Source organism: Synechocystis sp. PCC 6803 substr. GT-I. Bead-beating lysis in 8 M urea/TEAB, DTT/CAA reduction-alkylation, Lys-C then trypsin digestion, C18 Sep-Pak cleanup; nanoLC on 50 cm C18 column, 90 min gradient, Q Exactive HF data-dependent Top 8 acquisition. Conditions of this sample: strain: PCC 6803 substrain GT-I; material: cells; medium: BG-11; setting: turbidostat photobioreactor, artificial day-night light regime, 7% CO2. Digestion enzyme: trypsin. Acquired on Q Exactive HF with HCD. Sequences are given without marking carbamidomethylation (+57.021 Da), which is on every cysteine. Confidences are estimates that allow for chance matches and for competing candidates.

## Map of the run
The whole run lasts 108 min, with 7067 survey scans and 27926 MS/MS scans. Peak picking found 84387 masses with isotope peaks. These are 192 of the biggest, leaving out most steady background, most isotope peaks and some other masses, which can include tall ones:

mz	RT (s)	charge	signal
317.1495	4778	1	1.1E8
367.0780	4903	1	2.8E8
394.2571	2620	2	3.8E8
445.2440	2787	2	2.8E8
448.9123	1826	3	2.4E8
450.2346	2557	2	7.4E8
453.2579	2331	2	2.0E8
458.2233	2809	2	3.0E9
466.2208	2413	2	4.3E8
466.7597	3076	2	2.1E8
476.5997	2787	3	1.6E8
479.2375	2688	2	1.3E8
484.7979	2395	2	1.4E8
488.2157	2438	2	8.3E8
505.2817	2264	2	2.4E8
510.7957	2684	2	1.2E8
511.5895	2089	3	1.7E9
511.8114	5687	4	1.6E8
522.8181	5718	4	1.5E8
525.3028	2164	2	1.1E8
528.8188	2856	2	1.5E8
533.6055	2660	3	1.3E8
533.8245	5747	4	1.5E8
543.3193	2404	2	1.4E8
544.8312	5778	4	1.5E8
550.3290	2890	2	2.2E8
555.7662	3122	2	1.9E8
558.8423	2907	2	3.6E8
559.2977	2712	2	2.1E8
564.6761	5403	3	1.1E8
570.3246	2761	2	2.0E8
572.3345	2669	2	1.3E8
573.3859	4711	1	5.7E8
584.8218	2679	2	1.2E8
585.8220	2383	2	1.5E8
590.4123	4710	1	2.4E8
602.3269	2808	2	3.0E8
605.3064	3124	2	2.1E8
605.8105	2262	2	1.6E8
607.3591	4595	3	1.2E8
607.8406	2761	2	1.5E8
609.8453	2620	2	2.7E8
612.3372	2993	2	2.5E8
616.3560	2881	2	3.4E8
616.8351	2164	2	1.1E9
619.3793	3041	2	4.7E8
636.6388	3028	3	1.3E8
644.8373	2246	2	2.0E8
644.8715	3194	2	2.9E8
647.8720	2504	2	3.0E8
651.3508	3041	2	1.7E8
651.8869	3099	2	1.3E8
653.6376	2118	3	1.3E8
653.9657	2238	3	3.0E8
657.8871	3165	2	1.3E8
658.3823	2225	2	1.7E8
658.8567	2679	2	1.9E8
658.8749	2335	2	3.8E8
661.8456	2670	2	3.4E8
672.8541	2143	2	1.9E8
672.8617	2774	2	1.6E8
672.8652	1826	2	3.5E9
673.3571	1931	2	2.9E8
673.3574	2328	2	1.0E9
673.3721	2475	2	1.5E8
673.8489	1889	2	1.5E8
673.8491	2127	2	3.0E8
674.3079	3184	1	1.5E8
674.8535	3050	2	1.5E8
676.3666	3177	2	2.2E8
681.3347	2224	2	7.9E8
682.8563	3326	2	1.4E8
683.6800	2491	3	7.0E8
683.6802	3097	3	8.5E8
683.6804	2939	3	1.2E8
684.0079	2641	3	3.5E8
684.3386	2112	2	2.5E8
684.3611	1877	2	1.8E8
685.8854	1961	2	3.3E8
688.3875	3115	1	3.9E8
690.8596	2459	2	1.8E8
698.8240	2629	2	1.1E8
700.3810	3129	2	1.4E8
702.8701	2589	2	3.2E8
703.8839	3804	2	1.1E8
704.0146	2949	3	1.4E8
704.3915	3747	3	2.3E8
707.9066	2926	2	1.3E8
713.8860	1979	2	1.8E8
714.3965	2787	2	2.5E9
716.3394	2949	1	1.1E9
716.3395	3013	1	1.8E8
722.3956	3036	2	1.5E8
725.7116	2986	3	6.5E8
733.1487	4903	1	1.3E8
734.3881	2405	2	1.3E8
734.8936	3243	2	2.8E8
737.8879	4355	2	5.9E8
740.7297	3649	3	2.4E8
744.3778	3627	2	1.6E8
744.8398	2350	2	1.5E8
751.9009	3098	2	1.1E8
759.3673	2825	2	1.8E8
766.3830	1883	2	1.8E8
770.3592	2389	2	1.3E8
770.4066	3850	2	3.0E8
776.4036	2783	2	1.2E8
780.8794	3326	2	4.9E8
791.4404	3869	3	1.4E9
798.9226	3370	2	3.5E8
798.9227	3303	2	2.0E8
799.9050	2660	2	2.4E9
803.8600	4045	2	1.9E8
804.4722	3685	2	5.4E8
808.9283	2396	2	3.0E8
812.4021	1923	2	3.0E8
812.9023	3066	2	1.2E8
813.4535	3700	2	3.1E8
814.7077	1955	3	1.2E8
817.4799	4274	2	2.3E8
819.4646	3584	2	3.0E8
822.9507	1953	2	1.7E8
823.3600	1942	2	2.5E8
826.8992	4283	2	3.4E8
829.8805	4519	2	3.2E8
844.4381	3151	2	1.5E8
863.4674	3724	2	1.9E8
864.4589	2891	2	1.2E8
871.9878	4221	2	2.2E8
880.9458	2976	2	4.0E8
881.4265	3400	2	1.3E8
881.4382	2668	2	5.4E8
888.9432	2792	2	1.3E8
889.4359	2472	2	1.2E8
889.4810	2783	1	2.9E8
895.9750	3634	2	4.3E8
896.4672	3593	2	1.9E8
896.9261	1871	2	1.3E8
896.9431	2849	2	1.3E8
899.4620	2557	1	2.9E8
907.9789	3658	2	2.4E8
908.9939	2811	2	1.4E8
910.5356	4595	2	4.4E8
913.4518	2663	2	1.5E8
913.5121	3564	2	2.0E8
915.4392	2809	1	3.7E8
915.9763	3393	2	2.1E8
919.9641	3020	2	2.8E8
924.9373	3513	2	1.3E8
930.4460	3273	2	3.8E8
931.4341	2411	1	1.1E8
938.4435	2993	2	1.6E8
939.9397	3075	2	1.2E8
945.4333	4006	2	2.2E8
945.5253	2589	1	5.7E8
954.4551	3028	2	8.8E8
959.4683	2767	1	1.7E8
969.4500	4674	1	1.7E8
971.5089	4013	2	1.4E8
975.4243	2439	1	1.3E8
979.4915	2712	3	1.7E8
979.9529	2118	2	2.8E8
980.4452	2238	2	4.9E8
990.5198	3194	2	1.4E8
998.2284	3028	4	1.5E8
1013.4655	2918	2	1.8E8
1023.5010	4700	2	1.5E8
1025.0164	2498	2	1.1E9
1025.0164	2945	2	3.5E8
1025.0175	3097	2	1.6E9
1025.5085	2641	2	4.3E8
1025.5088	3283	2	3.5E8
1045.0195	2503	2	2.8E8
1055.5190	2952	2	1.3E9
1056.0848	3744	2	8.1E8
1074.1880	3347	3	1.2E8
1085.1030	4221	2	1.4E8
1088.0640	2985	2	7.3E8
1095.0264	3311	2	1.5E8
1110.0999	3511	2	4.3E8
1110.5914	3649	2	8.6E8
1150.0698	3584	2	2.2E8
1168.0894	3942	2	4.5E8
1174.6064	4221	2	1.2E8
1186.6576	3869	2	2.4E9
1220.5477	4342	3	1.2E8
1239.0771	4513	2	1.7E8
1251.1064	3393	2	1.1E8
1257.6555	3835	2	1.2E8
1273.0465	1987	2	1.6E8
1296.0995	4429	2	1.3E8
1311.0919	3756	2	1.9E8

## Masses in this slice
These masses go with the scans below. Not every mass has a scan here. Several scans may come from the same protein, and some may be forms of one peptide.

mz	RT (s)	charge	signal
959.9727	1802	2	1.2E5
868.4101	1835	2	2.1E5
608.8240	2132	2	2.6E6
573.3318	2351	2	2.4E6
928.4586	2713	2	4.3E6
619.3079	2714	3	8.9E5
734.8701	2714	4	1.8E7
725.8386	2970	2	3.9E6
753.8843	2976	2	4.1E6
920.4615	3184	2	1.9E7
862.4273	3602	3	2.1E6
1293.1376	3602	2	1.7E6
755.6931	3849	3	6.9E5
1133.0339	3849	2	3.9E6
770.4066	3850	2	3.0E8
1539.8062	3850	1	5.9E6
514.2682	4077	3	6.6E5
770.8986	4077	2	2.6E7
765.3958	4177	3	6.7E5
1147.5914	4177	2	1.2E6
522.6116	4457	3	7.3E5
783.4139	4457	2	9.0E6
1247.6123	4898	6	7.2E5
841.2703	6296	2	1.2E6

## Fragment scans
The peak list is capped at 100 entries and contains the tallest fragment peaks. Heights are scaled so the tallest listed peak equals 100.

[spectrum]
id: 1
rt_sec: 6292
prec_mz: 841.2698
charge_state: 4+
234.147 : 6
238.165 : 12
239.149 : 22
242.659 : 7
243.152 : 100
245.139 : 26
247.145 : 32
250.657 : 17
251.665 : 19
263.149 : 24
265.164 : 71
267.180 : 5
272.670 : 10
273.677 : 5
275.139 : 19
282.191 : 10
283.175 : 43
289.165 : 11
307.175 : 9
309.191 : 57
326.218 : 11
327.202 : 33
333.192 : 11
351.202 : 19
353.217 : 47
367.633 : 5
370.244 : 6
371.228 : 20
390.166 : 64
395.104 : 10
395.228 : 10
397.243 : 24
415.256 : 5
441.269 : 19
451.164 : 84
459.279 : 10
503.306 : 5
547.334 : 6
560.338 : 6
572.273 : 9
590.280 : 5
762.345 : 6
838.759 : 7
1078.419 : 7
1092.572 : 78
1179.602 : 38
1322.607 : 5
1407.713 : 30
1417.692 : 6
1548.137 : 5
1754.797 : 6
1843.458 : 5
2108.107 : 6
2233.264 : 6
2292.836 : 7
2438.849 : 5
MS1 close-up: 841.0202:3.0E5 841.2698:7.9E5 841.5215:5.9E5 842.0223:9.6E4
Peak identities: nothing assigned
Likeliest peptide: unassigned

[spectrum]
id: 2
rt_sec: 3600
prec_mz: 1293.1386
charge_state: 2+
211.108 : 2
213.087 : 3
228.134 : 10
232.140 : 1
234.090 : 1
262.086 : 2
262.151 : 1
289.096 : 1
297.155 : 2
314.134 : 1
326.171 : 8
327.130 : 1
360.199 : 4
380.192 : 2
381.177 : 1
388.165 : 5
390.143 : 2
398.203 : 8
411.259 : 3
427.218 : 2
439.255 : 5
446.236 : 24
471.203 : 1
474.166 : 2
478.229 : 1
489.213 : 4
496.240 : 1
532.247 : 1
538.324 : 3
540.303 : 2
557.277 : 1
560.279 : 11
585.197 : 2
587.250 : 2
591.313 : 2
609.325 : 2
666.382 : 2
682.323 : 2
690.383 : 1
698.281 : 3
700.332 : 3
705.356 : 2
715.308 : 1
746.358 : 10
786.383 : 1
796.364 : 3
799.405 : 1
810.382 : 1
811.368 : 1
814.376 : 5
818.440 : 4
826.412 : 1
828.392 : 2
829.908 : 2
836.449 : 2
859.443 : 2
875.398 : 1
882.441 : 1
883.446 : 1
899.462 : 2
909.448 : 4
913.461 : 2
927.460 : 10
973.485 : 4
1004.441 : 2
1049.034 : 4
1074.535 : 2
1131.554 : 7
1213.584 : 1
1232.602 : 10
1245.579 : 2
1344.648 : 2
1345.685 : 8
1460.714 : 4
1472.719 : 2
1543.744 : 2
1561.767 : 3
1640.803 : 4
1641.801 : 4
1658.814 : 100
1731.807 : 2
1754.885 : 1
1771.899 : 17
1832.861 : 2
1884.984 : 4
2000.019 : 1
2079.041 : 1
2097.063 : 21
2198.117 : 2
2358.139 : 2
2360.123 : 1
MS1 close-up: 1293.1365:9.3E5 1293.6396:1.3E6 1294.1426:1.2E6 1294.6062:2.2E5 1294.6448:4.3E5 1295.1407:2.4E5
Peak identities: 262.15 y2 +SR | 446.24 y4 +PS | 560.28 y5 +N | 746.36 y6 +W | 859.44 y7 +I | 973.49 y8 +N | 1074.54 y9 +T | 1131.55 y10 +G | 1232.60 y11 +T | 1345.69 y12 +I | 1460.71 y13 +D | 1561.77 y14 +T | 1658.81 y15 +P | 829.91 y15^2 | 1771.90 y16 +L | 1884.98 y17 +L | 2000.02 y18 +D | 2097.06 y19 +P | 1049.03 y19^2 | 2198.12 y20 +T | 2358.14 y21 +C | 228.13 b2 +VQ | 388.17 b3 +C | 489.21 b4 +T | 814.38 b7 +PDL | 927.46 b8 +L | 1543.74 y14-18 | 1640.80 y15-18 | 1641.80 y15-17 | 1754.89 y16-17 | 2079.04 y19-18 | 211.11 b2-17 | 471.20 b4-18 | 796.36 b7-18 | 909.45 b8-18 | 786.38 a7 | 899.46 a8 | 213.09 int(PD) | 234.09 int(CT-28) | 262.09 int(CT) | 289.10 int(QC) | 314.13 int(TPD) | 326.17 int(PDL) | 390.14 int(QCT) | 427.22 int(TPDL) | 439.26 int(PDLL) | 474.17 int(CTPD)
Likeliest peptide: VQCTPDLLPTDITGTNIWNPSSR
Reliability: confident
Protein: MoxR protein (moxR, Q55419)

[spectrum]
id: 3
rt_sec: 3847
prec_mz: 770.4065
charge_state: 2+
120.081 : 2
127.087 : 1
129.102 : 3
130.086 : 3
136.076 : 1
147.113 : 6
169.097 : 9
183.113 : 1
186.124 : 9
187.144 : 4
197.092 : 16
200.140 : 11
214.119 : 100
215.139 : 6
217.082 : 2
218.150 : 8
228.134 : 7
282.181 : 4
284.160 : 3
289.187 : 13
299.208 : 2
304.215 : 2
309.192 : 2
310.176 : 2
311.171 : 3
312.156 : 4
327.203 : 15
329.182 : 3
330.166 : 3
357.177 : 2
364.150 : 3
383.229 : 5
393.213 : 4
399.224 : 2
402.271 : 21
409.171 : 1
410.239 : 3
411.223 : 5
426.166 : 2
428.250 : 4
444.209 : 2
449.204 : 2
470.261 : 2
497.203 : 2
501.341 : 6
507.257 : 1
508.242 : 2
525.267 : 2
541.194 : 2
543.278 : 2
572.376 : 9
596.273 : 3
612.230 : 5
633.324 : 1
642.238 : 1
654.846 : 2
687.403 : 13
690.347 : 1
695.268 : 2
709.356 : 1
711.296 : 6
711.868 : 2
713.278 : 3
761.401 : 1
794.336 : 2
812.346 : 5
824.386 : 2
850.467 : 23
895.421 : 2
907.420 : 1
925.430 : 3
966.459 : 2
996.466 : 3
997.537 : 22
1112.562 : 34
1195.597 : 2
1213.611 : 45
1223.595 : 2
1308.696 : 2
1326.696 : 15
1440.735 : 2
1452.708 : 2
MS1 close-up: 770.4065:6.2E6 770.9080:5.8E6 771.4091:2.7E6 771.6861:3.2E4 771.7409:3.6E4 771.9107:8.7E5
Peak identities: 147.11 y1 +K | 218.15 y2 +A | 289.19 y3 +A | 402.27 y4 +L | 501.34 y5 +V | 572.38 y6 +A | 687.40 y7 +D | 850.47 y8 +Y | 997.54 y9 +F | 1112.56 y10 +D | 1213.61 y11 +T | 1326.70 y12 +L | 1440.74 y13 +N | 214.12 b2 +VN | 327.20 b3 +L | 428.25 b4 +T | 543.28 b5 +D | 690.35 b6 +F | 129.10 y1-18 | 130.09 y1-17 | 200.14 y2-18 | 1195.60 y11-18 | 1308.70 y12-18 | 654.85 y12-18^2 | 711.87 y13-18^2 | 197.09 b2-17 | 309.19 b3-18 | 310.18 b3-17 | 410.24 b4-18 | 411.22 b4-17 | 525.27 b5-18 | 186.12 a2 | 299.21 a3 | 761.40 p-18^2 | 187.14 int(LT-28) | 215.14 int(LT) | 217.08 int(TD) | 228.13 int(NL) | 311.17 int(NLT-18) | 312.16 int(LTD-18) | 329.18 int(NLT) | 330.17 int(LTD) | 364.15 int(TDF) | 399.22 int(DAVL) | 426.17 int(DFY) | 444.21 int(NLTD) | 449.20 int(YDAV) | 497.20 int(FYDA) | 541.19 int(DFYD) | 120.08 Imm-F | 136.08 Imm-Y
Likeliest peptide: VNLTDFYDAVLAAK
Reliability: confident
Protein: Sll0359 protein (sll0359, P74426)

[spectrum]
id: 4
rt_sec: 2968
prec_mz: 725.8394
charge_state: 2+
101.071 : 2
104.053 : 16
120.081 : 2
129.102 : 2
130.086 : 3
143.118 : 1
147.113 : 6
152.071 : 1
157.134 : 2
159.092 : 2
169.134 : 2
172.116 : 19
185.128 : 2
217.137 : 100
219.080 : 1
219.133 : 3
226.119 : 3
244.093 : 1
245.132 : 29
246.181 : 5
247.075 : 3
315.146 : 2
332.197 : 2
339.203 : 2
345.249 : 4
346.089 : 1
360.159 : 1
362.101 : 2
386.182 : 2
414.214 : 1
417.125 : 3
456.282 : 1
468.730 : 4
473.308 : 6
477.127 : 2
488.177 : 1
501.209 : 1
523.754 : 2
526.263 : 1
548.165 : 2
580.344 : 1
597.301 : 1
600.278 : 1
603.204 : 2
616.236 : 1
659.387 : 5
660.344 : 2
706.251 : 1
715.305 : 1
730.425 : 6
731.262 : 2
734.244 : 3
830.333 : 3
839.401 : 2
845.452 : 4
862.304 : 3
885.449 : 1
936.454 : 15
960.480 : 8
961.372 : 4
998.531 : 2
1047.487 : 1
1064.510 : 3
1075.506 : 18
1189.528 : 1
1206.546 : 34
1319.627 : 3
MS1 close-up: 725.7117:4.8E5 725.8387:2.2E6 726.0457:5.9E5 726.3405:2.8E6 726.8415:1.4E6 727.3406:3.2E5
Peak identities: 147.11 y1 +K | 246.18 y2 +V | 345.25 y3 +V | 473.31 y4 +Q | 659.39 y5 +W | 730.43 y6 +A | 845.45 y7 +D | 960.48 y8 +D | 1075.51 y9 +D | 1206.55 y10 +M | 1319.63 y11 +I | 245.13 b2 +MI | 129.10 y1-18 | 130.09 y1-17 | 456.28 y4-17 | 1189.53 y10-17 | 217.14 a2 | 219.08 int(MD-28) | 247.08 int(MD) | 315.15 int(WQ) | 346.09 int(DDD) | 360.16 int(IMD) | 362.10 int(MDD) | 386.18 int(AWQ) | 414.21 int(WQV) | 417.13 int(DDDA) | 477.13 int(MDDD) | 488.18 int(DDAW) | 501.21 int(DAWQ) | 101.07 Imm-Q | 104.05 Imm-M | 159.09 Imm-W
Likeliest peptide: MIMDDDAWQVVK
Reliability: confident
Protein: Transcription termination/antitermination protein NusG (nusG, P36265)

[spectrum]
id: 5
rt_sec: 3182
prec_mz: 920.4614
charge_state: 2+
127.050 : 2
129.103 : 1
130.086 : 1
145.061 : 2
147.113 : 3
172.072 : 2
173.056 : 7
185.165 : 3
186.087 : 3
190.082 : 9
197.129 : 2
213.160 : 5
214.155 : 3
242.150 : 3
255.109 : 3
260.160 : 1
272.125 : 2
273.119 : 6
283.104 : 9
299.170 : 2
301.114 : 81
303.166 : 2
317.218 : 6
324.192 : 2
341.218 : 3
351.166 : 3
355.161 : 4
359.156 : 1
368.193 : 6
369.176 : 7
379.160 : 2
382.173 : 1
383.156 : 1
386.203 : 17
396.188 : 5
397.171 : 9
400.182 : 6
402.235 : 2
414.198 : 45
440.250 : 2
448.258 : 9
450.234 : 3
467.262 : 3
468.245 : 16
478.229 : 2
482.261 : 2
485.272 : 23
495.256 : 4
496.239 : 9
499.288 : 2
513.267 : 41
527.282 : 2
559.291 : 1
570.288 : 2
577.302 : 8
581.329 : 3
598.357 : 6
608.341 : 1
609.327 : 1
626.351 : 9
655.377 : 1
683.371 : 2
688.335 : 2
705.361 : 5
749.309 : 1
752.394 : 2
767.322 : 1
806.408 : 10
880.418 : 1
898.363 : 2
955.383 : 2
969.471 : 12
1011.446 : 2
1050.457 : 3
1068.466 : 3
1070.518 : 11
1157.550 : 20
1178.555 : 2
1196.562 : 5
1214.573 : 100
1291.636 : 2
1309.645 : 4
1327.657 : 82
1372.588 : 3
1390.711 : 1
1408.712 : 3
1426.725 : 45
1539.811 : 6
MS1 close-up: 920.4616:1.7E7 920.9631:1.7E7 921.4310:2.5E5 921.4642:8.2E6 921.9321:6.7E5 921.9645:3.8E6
Peak identities: 147.11 y1 +K | 317.22 y3 +GL | 448.26 y4 +M | 577.30 y5 +E | 705.36 y6 +Q | 806.41 y7 +T | 969.47 y8 +Y | 1070.52 y9 +T | 1157.55 y10 +S | 1214.57 y11 +G | 1327.66 y12 +I | 1426.73 y13 +V | 1539.81 y14 +I | 173.06 b2 +N[Deamidated]G | 301.11 b3 +Q | 414.20 b4 +I | 513.27 b5 +V | 626.35 b6 +I | 683.37 b7 +G | 129.10 y1-18 | 130.09 y1-17 | 559.29 y5-18 | 688.34 y6-17 | 1196.56 y11-18 | 1309.65 y12-18 | 1408.71 y13-18 | 283.10 b3-18 | 396.19 b4-18 | 397.17 b4-17 | 495.26 b5-18 | 496.24 b5-17 | 608.34 b6-18 | 609.33 b6-17 | 752.39 b8-18 | 145.06 a2 | 273.12 a3 | 386.20 a4 | 485.27 a5 | 598.36 a6 | 655.38 a7 | 185.17 int(IV-28) | 186.09 int(GQ) | 213.16 int(IV) | 214.16 int(QI-28) | 242.15 int(QI) | 299.17 int(GQI) | 341.22 int(QIV) | 359.16 int(TQE)
Likeliest peptide: N[Deamidated]GQIVIGSTYTQEMGLK
Reliability: probable
Protein: Sll0359 protein (sll0359, P74426)

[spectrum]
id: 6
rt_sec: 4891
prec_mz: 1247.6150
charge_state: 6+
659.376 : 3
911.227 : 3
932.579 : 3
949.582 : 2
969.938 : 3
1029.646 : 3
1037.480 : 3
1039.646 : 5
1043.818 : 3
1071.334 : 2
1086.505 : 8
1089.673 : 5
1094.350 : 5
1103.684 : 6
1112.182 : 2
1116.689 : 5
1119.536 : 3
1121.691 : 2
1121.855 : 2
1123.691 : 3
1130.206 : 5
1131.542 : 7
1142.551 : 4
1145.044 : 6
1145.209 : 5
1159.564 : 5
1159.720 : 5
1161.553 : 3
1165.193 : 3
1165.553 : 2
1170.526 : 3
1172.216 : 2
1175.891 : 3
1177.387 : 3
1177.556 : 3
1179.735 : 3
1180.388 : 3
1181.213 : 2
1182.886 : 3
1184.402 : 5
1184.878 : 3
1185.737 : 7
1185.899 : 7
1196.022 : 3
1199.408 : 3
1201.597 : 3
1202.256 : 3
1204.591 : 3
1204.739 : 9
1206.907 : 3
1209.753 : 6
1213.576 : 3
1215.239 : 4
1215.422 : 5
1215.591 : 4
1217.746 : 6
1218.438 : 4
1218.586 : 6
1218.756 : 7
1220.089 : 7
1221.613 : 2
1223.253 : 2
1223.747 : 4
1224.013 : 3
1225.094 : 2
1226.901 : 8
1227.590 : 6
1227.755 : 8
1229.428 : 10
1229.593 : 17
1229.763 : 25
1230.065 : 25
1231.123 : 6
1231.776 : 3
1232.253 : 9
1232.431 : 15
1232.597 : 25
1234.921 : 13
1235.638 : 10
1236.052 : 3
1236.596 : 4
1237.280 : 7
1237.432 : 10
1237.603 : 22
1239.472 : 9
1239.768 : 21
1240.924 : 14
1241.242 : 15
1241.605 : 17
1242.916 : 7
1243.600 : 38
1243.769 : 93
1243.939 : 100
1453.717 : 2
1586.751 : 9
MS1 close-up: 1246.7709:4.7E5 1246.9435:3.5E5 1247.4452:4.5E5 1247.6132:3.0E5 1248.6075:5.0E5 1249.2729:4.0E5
Peak identities: nothing assigned
Likeliest peptide: no peptide assigned

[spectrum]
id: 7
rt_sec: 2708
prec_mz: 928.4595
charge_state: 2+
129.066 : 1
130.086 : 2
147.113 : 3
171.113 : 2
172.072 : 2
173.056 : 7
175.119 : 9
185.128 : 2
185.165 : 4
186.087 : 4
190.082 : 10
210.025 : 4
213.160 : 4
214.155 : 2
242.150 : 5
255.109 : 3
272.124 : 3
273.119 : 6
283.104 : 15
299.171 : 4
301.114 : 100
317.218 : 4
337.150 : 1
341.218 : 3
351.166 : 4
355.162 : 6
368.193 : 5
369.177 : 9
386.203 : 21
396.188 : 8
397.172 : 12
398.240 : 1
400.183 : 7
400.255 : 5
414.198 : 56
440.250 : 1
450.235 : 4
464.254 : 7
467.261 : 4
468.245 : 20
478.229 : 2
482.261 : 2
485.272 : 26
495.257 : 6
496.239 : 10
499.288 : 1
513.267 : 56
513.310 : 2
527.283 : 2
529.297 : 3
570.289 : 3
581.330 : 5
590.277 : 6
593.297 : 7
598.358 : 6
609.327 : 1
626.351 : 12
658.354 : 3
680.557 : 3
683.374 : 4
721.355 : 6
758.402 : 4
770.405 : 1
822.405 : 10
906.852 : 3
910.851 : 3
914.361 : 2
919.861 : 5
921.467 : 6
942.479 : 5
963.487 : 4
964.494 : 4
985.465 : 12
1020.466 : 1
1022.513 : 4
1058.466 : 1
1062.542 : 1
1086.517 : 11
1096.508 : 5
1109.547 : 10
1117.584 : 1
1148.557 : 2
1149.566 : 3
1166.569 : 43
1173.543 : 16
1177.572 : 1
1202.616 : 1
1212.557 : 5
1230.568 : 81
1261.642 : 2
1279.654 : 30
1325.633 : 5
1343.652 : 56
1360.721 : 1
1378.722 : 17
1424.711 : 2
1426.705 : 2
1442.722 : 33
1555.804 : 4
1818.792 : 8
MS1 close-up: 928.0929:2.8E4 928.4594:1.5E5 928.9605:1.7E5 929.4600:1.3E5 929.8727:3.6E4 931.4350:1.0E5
Relative to scan 5, the neutral mass is about 16.00 Da heavier. Recurring here: that scan's b2, b3, b4, b5, b6, b7, y1 and y3. Moved by the same mass: that scan's y4 to 464.25, y5 to 593.30, y6 to 721.36, y7 to 822.41, y8 to 985.47.
Peak identities: 147.11 y1 +K | 317.22 y3 +GL | 464.25 y4 +M[Oxidation] | 593.30 y5 +E | 721.36 y6 +Q | 822.41 y7 +T | 985.47 y8 +Y | 1086.52 y9 +T | 1173.54 y10 +S | 1230.57 y11 +G | 1343.65 y12 +I | 1442.72 y13 +V | 1555.80 y14 +I | 173.06 b2 +N[Deamidated]G | 301.11 b3 +Q | 414.20 b4 +I | 513.27 b5 +V | 626.35 b6 +I | 683.37 b7 +G | 770.41 b8 +S | 130.09 y1-17 | 400.26 y4-64 | 529.30 y5-64 | 758.40 y7-64 | 921.47 y8-64 | 1022.51 y9-64 | 1109.55 y10-64 | 1166.57 y11-64 | 1212.56 y11-18 | 1279.65 y12-64 | 1325.63 y12-18 | 1378.72 y13-64 | 1424.71 y13-18 | 283.10 b3-18 | 396.19 b4-18 | 397.17 b4-17 | 495.26 b5-18 | 496.24 b5-17 | 609.33 b6-17 | 273.12 a3 | 386.20 a4 | 485.27 a5 | 598.36 a6 | 171.11 int(IG) | 185.17 int(IV-28) | 186.09 int(GQ) | 213.16 int(IV) | 214.16 int(QI-28) | 242.15 int(QI) | 299.17 int(GQI) | 341.22 int(QIV) | 398.24 int(GQIV)
Likeliest peptide: N[Deamidated]GQIVIGSTYTQEM[Oxidation]GLK
Reliability: probable
Close rivals: NGQ[Deamidated]IVIGSTYTQEM[Oxidation]GLK, unlikely
Same sequence; the site is what is uncertain.
Protein: Sll0359 protein (sll0359, P74426)

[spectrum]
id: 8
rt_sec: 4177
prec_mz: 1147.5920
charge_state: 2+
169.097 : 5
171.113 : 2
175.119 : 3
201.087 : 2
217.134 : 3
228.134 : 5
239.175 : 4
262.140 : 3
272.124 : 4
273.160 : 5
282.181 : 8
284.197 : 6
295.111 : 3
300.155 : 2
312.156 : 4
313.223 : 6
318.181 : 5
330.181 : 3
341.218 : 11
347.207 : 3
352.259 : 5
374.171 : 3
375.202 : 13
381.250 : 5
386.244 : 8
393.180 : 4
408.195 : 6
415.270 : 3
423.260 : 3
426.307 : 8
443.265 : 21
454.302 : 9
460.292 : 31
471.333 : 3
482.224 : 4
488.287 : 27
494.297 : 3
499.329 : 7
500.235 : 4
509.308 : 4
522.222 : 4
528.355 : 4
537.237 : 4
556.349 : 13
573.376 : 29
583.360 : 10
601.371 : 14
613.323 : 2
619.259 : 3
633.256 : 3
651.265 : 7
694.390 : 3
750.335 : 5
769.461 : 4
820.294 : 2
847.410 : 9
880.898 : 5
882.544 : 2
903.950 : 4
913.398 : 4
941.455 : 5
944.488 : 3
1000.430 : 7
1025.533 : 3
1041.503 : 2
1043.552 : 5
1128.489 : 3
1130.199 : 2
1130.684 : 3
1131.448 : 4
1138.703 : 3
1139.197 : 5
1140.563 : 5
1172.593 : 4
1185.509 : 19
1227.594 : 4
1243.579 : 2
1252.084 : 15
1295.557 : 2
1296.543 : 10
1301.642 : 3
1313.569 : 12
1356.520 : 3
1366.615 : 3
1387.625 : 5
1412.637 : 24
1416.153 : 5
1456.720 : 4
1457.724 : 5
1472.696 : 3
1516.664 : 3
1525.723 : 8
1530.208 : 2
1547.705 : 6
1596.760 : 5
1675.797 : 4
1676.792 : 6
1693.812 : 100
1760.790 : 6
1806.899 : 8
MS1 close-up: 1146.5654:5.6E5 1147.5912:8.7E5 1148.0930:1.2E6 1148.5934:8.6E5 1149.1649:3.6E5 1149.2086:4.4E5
Peak identities: 262.14 y2 +DK | 393.18 y3 +M | 522.22 y4 +E | 651.27 y5 +E | 750.34 y6 +V | 913.40 y7 +Y | 1000.43 y8 +S | 1128.49 y9 +Q | 1185.51 y10 +G | 1313.57 y11 +Q | 1412.64 y12 +V | 1525.72 y13 +I | 1596.76 y14 +A | 1693.81 y15 +P | 847.41 y15^2 | 1806.90 y16 +L | 903.95 y16^2 | 318.18 b3 +FGL | 375.20 b4 +G | 488.29 b5 +L | 601.37 b6 +L | 769.46 b8 +PA | 882.54 b9 +I | 633.26 y5-18 | 1295.56 y11-18 | 1296.54 y11-17 | 1675.80 y15-18 | 1676.79 y15-17 | 583.36 b6-18 | 347.21 a4 | 460.29 a5 | 573.38 a6 | 169.10 int(PA) | 171.11 int(GL) | 228.13 int(VQ) | 282.18 int(LPA) | 284.20 int(LGL) | 341.22 int(IVQ) | 381.25 int(GLLP) | 509.31 int(PAIVQ)
Likeliest peptide: FGLGLLPAIVQGQSYVEEMDK
Reliability: confident
Protein: Phytoene dehydrogenase (pds, P29273)

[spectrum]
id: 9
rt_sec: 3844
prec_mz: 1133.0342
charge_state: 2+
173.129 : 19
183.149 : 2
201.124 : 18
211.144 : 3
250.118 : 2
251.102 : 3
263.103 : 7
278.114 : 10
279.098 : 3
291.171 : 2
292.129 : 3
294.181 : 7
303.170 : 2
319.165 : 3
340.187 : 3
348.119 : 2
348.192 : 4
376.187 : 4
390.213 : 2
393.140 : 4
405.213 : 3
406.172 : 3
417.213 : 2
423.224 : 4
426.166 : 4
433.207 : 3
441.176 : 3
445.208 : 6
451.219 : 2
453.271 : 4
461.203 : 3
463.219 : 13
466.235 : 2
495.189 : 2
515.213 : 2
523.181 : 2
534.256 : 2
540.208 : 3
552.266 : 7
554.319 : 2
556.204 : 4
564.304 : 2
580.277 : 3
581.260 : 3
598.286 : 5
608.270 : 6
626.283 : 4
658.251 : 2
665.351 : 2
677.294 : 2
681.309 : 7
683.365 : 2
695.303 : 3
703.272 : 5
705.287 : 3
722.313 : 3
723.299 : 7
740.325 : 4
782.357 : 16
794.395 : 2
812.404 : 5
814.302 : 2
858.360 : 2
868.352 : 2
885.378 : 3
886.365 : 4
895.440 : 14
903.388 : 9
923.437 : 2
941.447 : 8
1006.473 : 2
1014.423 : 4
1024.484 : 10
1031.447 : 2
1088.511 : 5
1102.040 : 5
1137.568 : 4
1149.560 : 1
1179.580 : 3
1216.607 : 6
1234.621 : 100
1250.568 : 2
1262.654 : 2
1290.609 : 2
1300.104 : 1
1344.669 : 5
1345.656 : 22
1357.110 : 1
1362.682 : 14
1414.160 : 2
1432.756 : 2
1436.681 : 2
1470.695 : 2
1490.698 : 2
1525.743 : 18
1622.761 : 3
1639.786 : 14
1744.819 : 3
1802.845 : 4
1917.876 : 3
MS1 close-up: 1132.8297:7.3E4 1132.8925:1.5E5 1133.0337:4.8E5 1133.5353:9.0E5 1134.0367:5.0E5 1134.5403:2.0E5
Peak identities: 294.18 y2 +FK | 423.22 y3 +E | 552.27 y4 +E | 681.31 y5 +E | 782.36 y6 +T | 895.44 y7 +L | 1024.48 y8 +E | 1137.57 y9 +L | 1234.62 y10 +P | 1362.68 y11 +Q | 1525.74 y12 +Y | 1639.79 y13 +N | 1802.85 y14 +Y | 1917.88 y15 +D | 201.12 b2 +SL | 348.19 b3 +F | 463.22 b4 +D | 626.28 b5 +Y | 740.33 b6 +N | 903.39 b7 +Y | 1031.45 b8 +Q | 405.21 y3-18 | 534.26 y4-18 | 1006.47 y8-18 | 1216.61 y10-18 | 1344.67 y11-18 | 1345.66 y11-17 | 1622.76 y13-17 | 445.21 b4-18 | 608.27 b5-18 | 722.31 b6-18 | 723.30 b6-17 | 885.38 b7-18 | 886.37 b7-17 | 1014.42 b8-17 | 173.13 a2 | 598.29 a5 | 183.15 int(PL-28) | 211.14 int(PL) | 250.12 int(YN-28) | 251.10 int(DY-28) | 263.10 int(FD) | 278.11 int(YN) | 279.10 int(DY) | 292.13 int(YQ) | 340.19 int(PLE) | 376.19 int(LFD) | 393.14 int(DYN) | 406.17 int(NYQ) | 426.17 int(FDY) | 441.18 int(YNY) | 453.27 int(PLEL) | 540.21 int(FDYN) | 554.32 int(PLELT) | 556.20 int(DYNY) | 683.37 int(PLELTE)
Likeliest peptide: SLFDYNYQPLELTEEEFK
Reliability: confident
Protein: Sll0487 protein (sll0487, Q55818)

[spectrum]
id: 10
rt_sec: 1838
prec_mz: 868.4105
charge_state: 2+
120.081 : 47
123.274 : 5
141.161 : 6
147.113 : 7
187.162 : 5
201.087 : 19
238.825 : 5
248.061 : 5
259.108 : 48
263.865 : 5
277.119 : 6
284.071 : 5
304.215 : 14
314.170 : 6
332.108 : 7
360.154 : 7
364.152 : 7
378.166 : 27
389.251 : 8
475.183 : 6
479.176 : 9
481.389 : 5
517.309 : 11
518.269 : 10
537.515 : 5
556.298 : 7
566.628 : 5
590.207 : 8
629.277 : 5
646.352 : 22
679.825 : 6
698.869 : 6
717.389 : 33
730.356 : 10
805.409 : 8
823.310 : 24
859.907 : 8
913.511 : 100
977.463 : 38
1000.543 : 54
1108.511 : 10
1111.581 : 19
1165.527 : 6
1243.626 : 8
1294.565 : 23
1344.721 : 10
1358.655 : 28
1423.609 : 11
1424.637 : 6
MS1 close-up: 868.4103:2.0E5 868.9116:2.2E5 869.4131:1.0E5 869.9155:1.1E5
Peak identities: 147.11 y1 +K | 389.25 y3 +NK | 517.31 y4 +Q | 646.35 y5 +E | 717.39 y6 +A | 913.51 y8 +PV | 1000.54 y9 +S | 1243.63 y11 +DQ | 1358.66 y12 +D | 679.83 y12^2 | 730.36 y13^2 +T | 277.12 b2 +[Acetyl]-SF | 378.17 b3 +T | 823.31 b7 | 1111.58 y10-17 | 259.11 b2-18 | 360.15 b3-18 | 475.18 b4-18 | 590.21 b5-18 | 332.11 int(TDD) | 364.15 int(FTD) | 479.18 int(FTDD) | 120.08 Imm-F
Likeliest peptide: [Acetyl]-SFTDDQSPVAEQNKK
Reliability: confident
Protein: Transcription termination/antitermination protein NusG (nusG, P36265)
Another precursor seems to contribute: AEIEGEMGDTSVGSQAR (2+, m/z 868.89): 201.09 b2 | 314.17 b3 | 518.27 y5 | 629.28 b6 | 977.46 y10 | 1108.51 y11 | 1294.57 y13 | 1423.61 y14

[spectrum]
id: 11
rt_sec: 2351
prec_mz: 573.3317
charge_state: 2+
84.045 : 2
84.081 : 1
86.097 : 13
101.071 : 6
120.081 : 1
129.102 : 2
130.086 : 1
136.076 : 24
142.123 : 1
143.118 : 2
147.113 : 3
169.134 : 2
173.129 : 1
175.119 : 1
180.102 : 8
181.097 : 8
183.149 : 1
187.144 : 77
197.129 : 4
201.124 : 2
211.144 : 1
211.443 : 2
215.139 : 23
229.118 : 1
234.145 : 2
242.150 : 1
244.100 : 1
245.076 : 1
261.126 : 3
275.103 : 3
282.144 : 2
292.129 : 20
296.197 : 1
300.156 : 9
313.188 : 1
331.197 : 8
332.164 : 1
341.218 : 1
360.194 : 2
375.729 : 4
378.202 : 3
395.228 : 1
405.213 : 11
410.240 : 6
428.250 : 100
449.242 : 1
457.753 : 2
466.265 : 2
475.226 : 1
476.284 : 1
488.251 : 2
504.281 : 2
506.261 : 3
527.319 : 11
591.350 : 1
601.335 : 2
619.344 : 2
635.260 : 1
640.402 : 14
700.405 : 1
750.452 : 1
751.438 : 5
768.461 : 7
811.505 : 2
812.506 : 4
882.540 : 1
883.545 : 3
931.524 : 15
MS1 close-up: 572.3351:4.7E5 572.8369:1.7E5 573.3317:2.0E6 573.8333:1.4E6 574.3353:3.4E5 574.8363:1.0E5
Peak identities: 147.11 y1 +K | 234.15 y2 +S | 331.20 y3 +P | 428.25 y4 +P | 527.32 y5 +V | 640.40 y6 +L | 768.46 y7 +Q | 931.52 y8 +Y | 466.27 y8^2 | 215.14 b2 +TI | 378.20 b3 +Y | 506.26 b4 +Q | 619.34 b5 +L | 129.10 y1-18 | 130.09 y1-17 | 313.19 y3-18 | 410.24 y4-18 | 750.45 y7-18 | 751.44 y7-17 | 375.73 y7-18^2 | 457.75 y8-17^2 | 197.13 b2-18 | 360.19 b3-18 | 488.25 b4-18 | 601.34 b5-18 | 700.41 b6-18 | 187.14 a2 | 591.35 a5 | 242.15 int(QL) | 282.14 int(PPS) | 292.13 int(YQ) | 341.22 int(QLV) | 405.21 int(IYQ) | 504.28 int(YQLV) | 84.05 Imm-Q-17 | 84.08 Imm-K-17 | 86.10 Imm-L/I | 101.07 Imm-Q | 136.08 Imm-Y
Likeliest peptide: TIYQLVPPSK
Reliability: confident
Protein: Sll0185 protein (sll0185, Q55770)

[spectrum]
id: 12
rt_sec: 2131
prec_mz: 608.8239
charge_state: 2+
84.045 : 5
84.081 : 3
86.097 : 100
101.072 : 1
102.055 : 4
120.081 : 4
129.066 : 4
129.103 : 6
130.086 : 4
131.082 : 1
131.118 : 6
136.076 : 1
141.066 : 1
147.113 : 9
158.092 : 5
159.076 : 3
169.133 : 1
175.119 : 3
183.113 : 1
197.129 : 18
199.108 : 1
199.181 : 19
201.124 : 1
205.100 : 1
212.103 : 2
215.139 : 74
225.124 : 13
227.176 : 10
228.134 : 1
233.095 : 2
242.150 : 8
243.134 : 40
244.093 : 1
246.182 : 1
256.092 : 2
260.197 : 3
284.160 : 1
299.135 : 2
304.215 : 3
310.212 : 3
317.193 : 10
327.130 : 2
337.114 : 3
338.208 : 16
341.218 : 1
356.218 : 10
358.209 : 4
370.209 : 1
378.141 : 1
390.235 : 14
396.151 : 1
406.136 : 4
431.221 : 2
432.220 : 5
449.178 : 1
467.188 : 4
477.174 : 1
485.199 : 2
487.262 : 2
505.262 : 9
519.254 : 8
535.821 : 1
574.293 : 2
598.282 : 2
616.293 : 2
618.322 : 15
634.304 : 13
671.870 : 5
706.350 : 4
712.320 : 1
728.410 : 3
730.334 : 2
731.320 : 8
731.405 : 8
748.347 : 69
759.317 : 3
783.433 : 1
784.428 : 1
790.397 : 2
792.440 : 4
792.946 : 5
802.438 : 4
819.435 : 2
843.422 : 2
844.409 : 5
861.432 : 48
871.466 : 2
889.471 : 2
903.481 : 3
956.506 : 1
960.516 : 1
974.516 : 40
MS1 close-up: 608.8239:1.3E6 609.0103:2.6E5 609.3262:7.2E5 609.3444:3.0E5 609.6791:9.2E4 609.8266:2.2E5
Peak identities: 147.11 y1 +K | 246.18 y2 +V | 390.24 y4 +GS | 505.26 y5 +D | 634.30 y6 +E | 748.35 y7 +N | 861.43 y8 +L | 431.22 y8^2 | 974.52 y9 +L | 243.13 b2 +EI | 356.22 b3 +L | 129.10 y1-18 | 130.09 y1-17 | 616.29 y6-18 | 730.33 y7-18 | 731.32 y7-17 | 843.42 y8-18 | 844.41 y8-17 | 956.51 y9-18 | 225.12 b2-18 | 338.21 b3-18 | 102.06 a1 | 215.14 a2 | 199.18 int(IL-28) | 227.18 int(IL) | 228.13 int(LN) | 244.09 int(NE) | 341.22 int(LLN) | 84.05 Imm-E-18 | 84.08 Imm-K-17 | 86.10 Imm-L/I
Likeliest peptide: EILLNEDGSVK
Reliability: confident
Protein: Phytoene dehydrogenase (pds, P29273)

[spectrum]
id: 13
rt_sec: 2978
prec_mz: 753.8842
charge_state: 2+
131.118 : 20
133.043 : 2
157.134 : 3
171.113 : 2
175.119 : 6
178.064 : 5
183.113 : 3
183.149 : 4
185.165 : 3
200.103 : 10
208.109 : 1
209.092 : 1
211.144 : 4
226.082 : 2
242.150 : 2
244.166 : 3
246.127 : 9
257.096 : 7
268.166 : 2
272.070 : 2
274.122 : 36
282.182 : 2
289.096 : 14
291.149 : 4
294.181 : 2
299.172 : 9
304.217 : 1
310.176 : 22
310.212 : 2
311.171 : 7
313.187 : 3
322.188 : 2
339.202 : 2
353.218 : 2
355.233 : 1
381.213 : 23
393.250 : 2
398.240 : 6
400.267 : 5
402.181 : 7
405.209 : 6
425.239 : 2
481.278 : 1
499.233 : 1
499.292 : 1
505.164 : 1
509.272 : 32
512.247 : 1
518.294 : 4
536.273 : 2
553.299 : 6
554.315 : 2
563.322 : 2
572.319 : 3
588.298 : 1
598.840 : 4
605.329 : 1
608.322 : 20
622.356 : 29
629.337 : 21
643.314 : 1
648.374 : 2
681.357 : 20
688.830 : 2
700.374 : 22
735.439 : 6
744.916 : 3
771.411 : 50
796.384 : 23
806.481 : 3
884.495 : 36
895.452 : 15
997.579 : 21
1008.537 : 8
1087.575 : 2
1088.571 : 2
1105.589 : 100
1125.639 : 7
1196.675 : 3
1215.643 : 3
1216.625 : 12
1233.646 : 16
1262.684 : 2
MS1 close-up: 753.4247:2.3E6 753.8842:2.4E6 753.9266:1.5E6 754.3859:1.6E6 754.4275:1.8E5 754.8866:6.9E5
Peak identities: 175.12 y1 +R | 405.21 y3 +TE | 518.29 y4 +I | 681.36 y5 +Y | 796.38 y6 +D | 895.45 y7 +V | 1008.54 y8 +L | 1105.59 y9 +P | 553.30 y9^2 | 1233.65 y10 +Q | 274.12 b2 +LC | 402.18 b3 +Q | 499.23 b4 +P | 1087.58 y9-18 | 1088.57 y9-17 | 1215.64 y10-18 | 1216.63 y10-17 | 608.32 y10-18^2 | 688.83 y11-17^2 | 246.13 a2 | 183.15 int(PL-28) | 211.14 int(PL) | 289.10 int(CQ) | 310.21 int(PLV) | 339.20 int(QPL) | 425.24 int(PLVD) | 133.04 Imm-C(cam)
Likeliest peptide: LCQPLVDYITER
Reliability: confident
Protein: Phytoene dehydrogenase (pds, P29273)

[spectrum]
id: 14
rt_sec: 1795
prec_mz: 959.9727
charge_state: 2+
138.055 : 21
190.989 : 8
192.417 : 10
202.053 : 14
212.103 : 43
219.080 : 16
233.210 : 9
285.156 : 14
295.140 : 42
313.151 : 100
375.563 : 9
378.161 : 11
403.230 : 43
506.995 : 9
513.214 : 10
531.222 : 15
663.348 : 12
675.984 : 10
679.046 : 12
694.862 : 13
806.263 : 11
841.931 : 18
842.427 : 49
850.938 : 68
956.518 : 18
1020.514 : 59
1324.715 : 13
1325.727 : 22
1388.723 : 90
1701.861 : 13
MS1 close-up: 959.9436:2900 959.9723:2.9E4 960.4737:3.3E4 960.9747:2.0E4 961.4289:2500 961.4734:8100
Peak identities: 403.23 y4 | 1020.51 y11 | 1388.72 y15 | 694.86 y15^2 | 850.94 y18^2 +PNT | 219.08 b2 +AM[Oxidation] | 531.22 b5 +PNT | 956.52 y11-64 | 1324.72 y15-64 | 841.93 y18-18^2 | 842.43 y18-17^2 | 513.21 b5-18 | 212.10 int(PN) | 285.16 int(VGAG) | 295.14 int(PNT-18) | 313.15 int(PNT)
Likeliest peptide: AM[Oxidation]PNTPATVGAGM[Oxidation]TAIAANK
Reliability: possible
Protein: Pyrroline-5-carboxylate reductase (proC, P74572), if the peptide is right

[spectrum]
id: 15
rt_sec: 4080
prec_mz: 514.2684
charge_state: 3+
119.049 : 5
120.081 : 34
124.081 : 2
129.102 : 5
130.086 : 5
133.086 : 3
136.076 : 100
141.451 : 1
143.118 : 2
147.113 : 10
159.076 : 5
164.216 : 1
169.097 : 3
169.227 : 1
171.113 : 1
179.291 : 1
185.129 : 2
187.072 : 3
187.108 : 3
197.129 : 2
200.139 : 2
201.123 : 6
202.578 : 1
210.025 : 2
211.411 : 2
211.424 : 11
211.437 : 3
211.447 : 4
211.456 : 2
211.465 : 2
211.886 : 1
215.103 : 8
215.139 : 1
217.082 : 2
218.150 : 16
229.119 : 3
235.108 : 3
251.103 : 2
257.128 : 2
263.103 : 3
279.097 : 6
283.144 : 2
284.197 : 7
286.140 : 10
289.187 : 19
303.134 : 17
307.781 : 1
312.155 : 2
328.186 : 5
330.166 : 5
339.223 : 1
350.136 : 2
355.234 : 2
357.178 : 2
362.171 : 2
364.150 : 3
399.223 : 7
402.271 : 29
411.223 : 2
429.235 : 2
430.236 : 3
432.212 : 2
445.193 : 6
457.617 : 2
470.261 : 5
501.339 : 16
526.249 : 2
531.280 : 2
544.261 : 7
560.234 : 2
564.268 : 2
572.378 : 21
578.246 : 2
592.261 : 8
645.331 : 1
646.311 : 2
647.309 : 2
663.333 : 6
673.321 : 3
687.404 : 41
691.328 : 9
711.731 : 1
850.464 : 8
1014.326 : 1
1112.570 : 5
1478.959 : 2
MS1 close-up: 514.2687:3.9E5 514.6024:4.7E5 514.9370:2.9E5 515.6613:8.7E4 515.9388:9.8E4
Against scan 3, the neutral mass is about 0.98 Da heavier. Shared peaks include scan 3's y2, y3, y4, y5, y6, y7, y8 and y10. Shifted by that mass: scan 3's b2 to 215.10, b3 to 328.19, b4 to 429.24, b5 to 544.26, b6 to 691.33.
Peak identities: 147.11 y1 +K | 218.15 y2 +A | 289.19 y3 +A | 402.27 y4 +L | 501.34 y5 +V | 572.38 y6 +A | 687.40 y7 +D | 850.46 y8 +Y | 1112.57 y10 +DF | 215.10 b2 +VN[Deamidated] | 328.19 b3 +L | 429.24 b4 +T | 544.26 b5 +D | 691.33 b6 +F | 129.10 y1-18 | 130.09 y1-17 | 200.14 y2-18 | 201.12 y2-17 | 411.22 b4-18 | 526.25 b5-18 | 673.32 b6-18 | 187.11 a2 | 663.33 a6 | 143.12 int(AV-28) | 159.08 int(DA-28) | 171.11 int(AV) | 185.13 int(LA) | 187.07 int(DA) | 197.13 int(LT-18) | 215.14 int(LT) | 217.08 int(TD) | 229.12 int(N[Deamidated]L) | 235.11 int(DF-28) | 251.10 int(YD-28) | 263.10 int(DF) | 279.10 int(YD) | 284.20 int(AVL) | 286.14 int(DAV) | 312.16 int(N[Deamidated]LT-18) | 330.17 int(N[Deamidated]LT) | 350.14 int(YDA) | 355.23 int(AVLA) | 364.15 int(TDF) | 399.22 int(DAVL) | 445.19 int(N[Deamidated]LTD) | 120.08 Imm-F | 136.08 Imm-Y
Likeliest peptide: VN[Deamidated]LTDFYDAVLAAK
Reliability: confident
Protein: Sll0359 protein (sll0359, P74426)

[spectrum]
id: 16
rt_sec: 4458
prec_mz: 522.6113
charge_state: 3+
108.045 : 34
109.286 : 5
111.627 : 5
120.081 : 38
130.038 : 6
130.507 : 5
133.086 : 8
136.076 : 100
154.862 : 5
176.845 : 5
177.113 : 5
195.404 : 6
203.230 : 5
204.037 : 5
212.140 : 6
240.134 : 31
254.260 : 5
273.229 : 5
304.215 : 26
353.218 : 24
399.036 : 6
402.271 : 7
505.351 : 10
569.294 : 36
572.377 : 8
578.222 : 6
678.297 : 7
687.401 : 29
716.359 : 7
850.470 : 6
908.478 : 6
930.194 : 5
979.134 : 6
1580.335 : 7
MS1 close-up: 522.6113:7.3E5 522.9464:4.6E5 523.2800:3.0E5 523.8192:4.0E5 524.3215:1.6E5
Against scan 3, the neutral mass is about 26.01 Da heavier. Recurring here: that scan's y4, y6, y7 and y8. Moved by the same mass: scan 3's b2 to 240.13, b3 to 353.22, b5 to 569.29, b6 to 716.36.
Peak identities: 402.27 y4 | 572.38 y6 +AV | 687.40 y7 +D | 850.47 y8 +Y | 240.13 b2 +[Delta:H(2)C(2)]-VN | 353.22 b3 +L | 569.29 b5 +TD | 716.36 b6 +F | 212.14 a2 | 120.08 Imm-F | 136.08 Imm-Y
Likeliest peptide: [Delta:H(2)C(2)]-VNLTDFYDAVLAAK
Reliability: probable
Protein: Sll0359 protein (sll0359, P74426)

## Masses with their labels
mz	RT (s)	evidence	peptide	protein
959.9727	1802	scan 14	AM[Oxidation]PNTPATVGAGM[Oxidation]TAIAANK (uncertain)	proC, if the peptide is right
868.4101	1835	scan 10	[Acetyl]-SFTDDQSPVAEQNKK	nusG
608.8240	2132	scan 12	EILLNEDGSVK	pds
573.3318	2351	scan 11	TIYQLVPPSK	Sll0185 protein (Q55770)
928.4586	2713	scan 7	N[Deamidated]GQIVIGSTYTQEM[Oxidation]GLK (site uncertain)	Sll0359 protein (P74426)
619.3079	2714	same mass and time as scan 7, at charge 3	N[Deamidated]GQIVIGSTYTQEM[Oxidation]GLK (site uncertain)	Sll0359 protein (P74426)
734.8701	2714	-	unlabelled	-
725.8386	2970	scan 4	MIMDDDAWQVVK	nusG
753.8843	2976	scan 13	LCQPLVDYITER	pds
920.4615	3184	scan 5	N[Deamidated]GQIVIGSTYTQEMGLK	Sll0359 protein (P74426)
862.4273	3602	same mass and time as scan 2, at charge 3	VQCTPDLLPTDITGTNIWNPSSR	moxR
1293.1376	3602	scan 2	VQCTPDLLPTDITGTNIWNPSSR	moxR
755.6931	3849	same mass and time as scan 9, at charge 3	SLFDYNYQPLELTEEEFK	Sll0487 protein (Q55818)
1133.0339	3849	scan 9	SLFDYNYQPLELTEEEFK	Sll0487 protein (Q55818)
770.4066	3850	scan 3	VNLTDFYDAVLAAK	Sll0359 protein (P74426)
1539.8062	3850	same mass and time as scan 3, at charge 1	VNLTDFYDAVLAAK	Sll0359 protein (P74426)
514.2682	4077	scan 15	VN[Deamidated]LTDFYDAVLAAK	Sll0359 protein (P74426)
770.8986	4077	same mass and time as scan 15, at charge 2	VN[Deamidated]LTDFYDAVLAAK	Sll0359 protein (P74426)
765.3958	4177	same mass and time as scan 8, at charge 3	FGLGLLPAIVQGQSYVEEMDK	pds
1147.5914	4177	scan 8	FGLGLLPAIVQGQSYVEEMDK	pds
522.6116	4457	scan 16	[Delta:H(2)C(2)]-VNLTDFYDAVLAAK	Sll0359 protein (P74426)
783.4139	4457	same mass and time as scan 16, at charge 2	[Delta:H(2)C(2)]-VNLTDFYDAVLAAK	Sll0359 protein (P74426)
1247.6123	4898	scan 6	unlabelled	-
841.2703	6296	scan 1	unlabelled	-

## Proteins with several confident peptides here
- Scans 3, 5, 7, 15 and 16: 2 peptides of Sll0359 protein (sll0359, P74426). These scans cover residues 72-85 and 111-127 of its 155 residues.
- Scans 4 and 10: 2 peptides of Transcription termination/antitermination protein NusG (nusG, P36265). These scans cover residues 2-16 and 88-99 of its 205 residues.
- Scans 8, 12 and 13: 3 peptides of Phytoene dehydrogenase (pds, P29273). These scans cover residues 128-148, 216-227 and 239-249 of its 472 residues.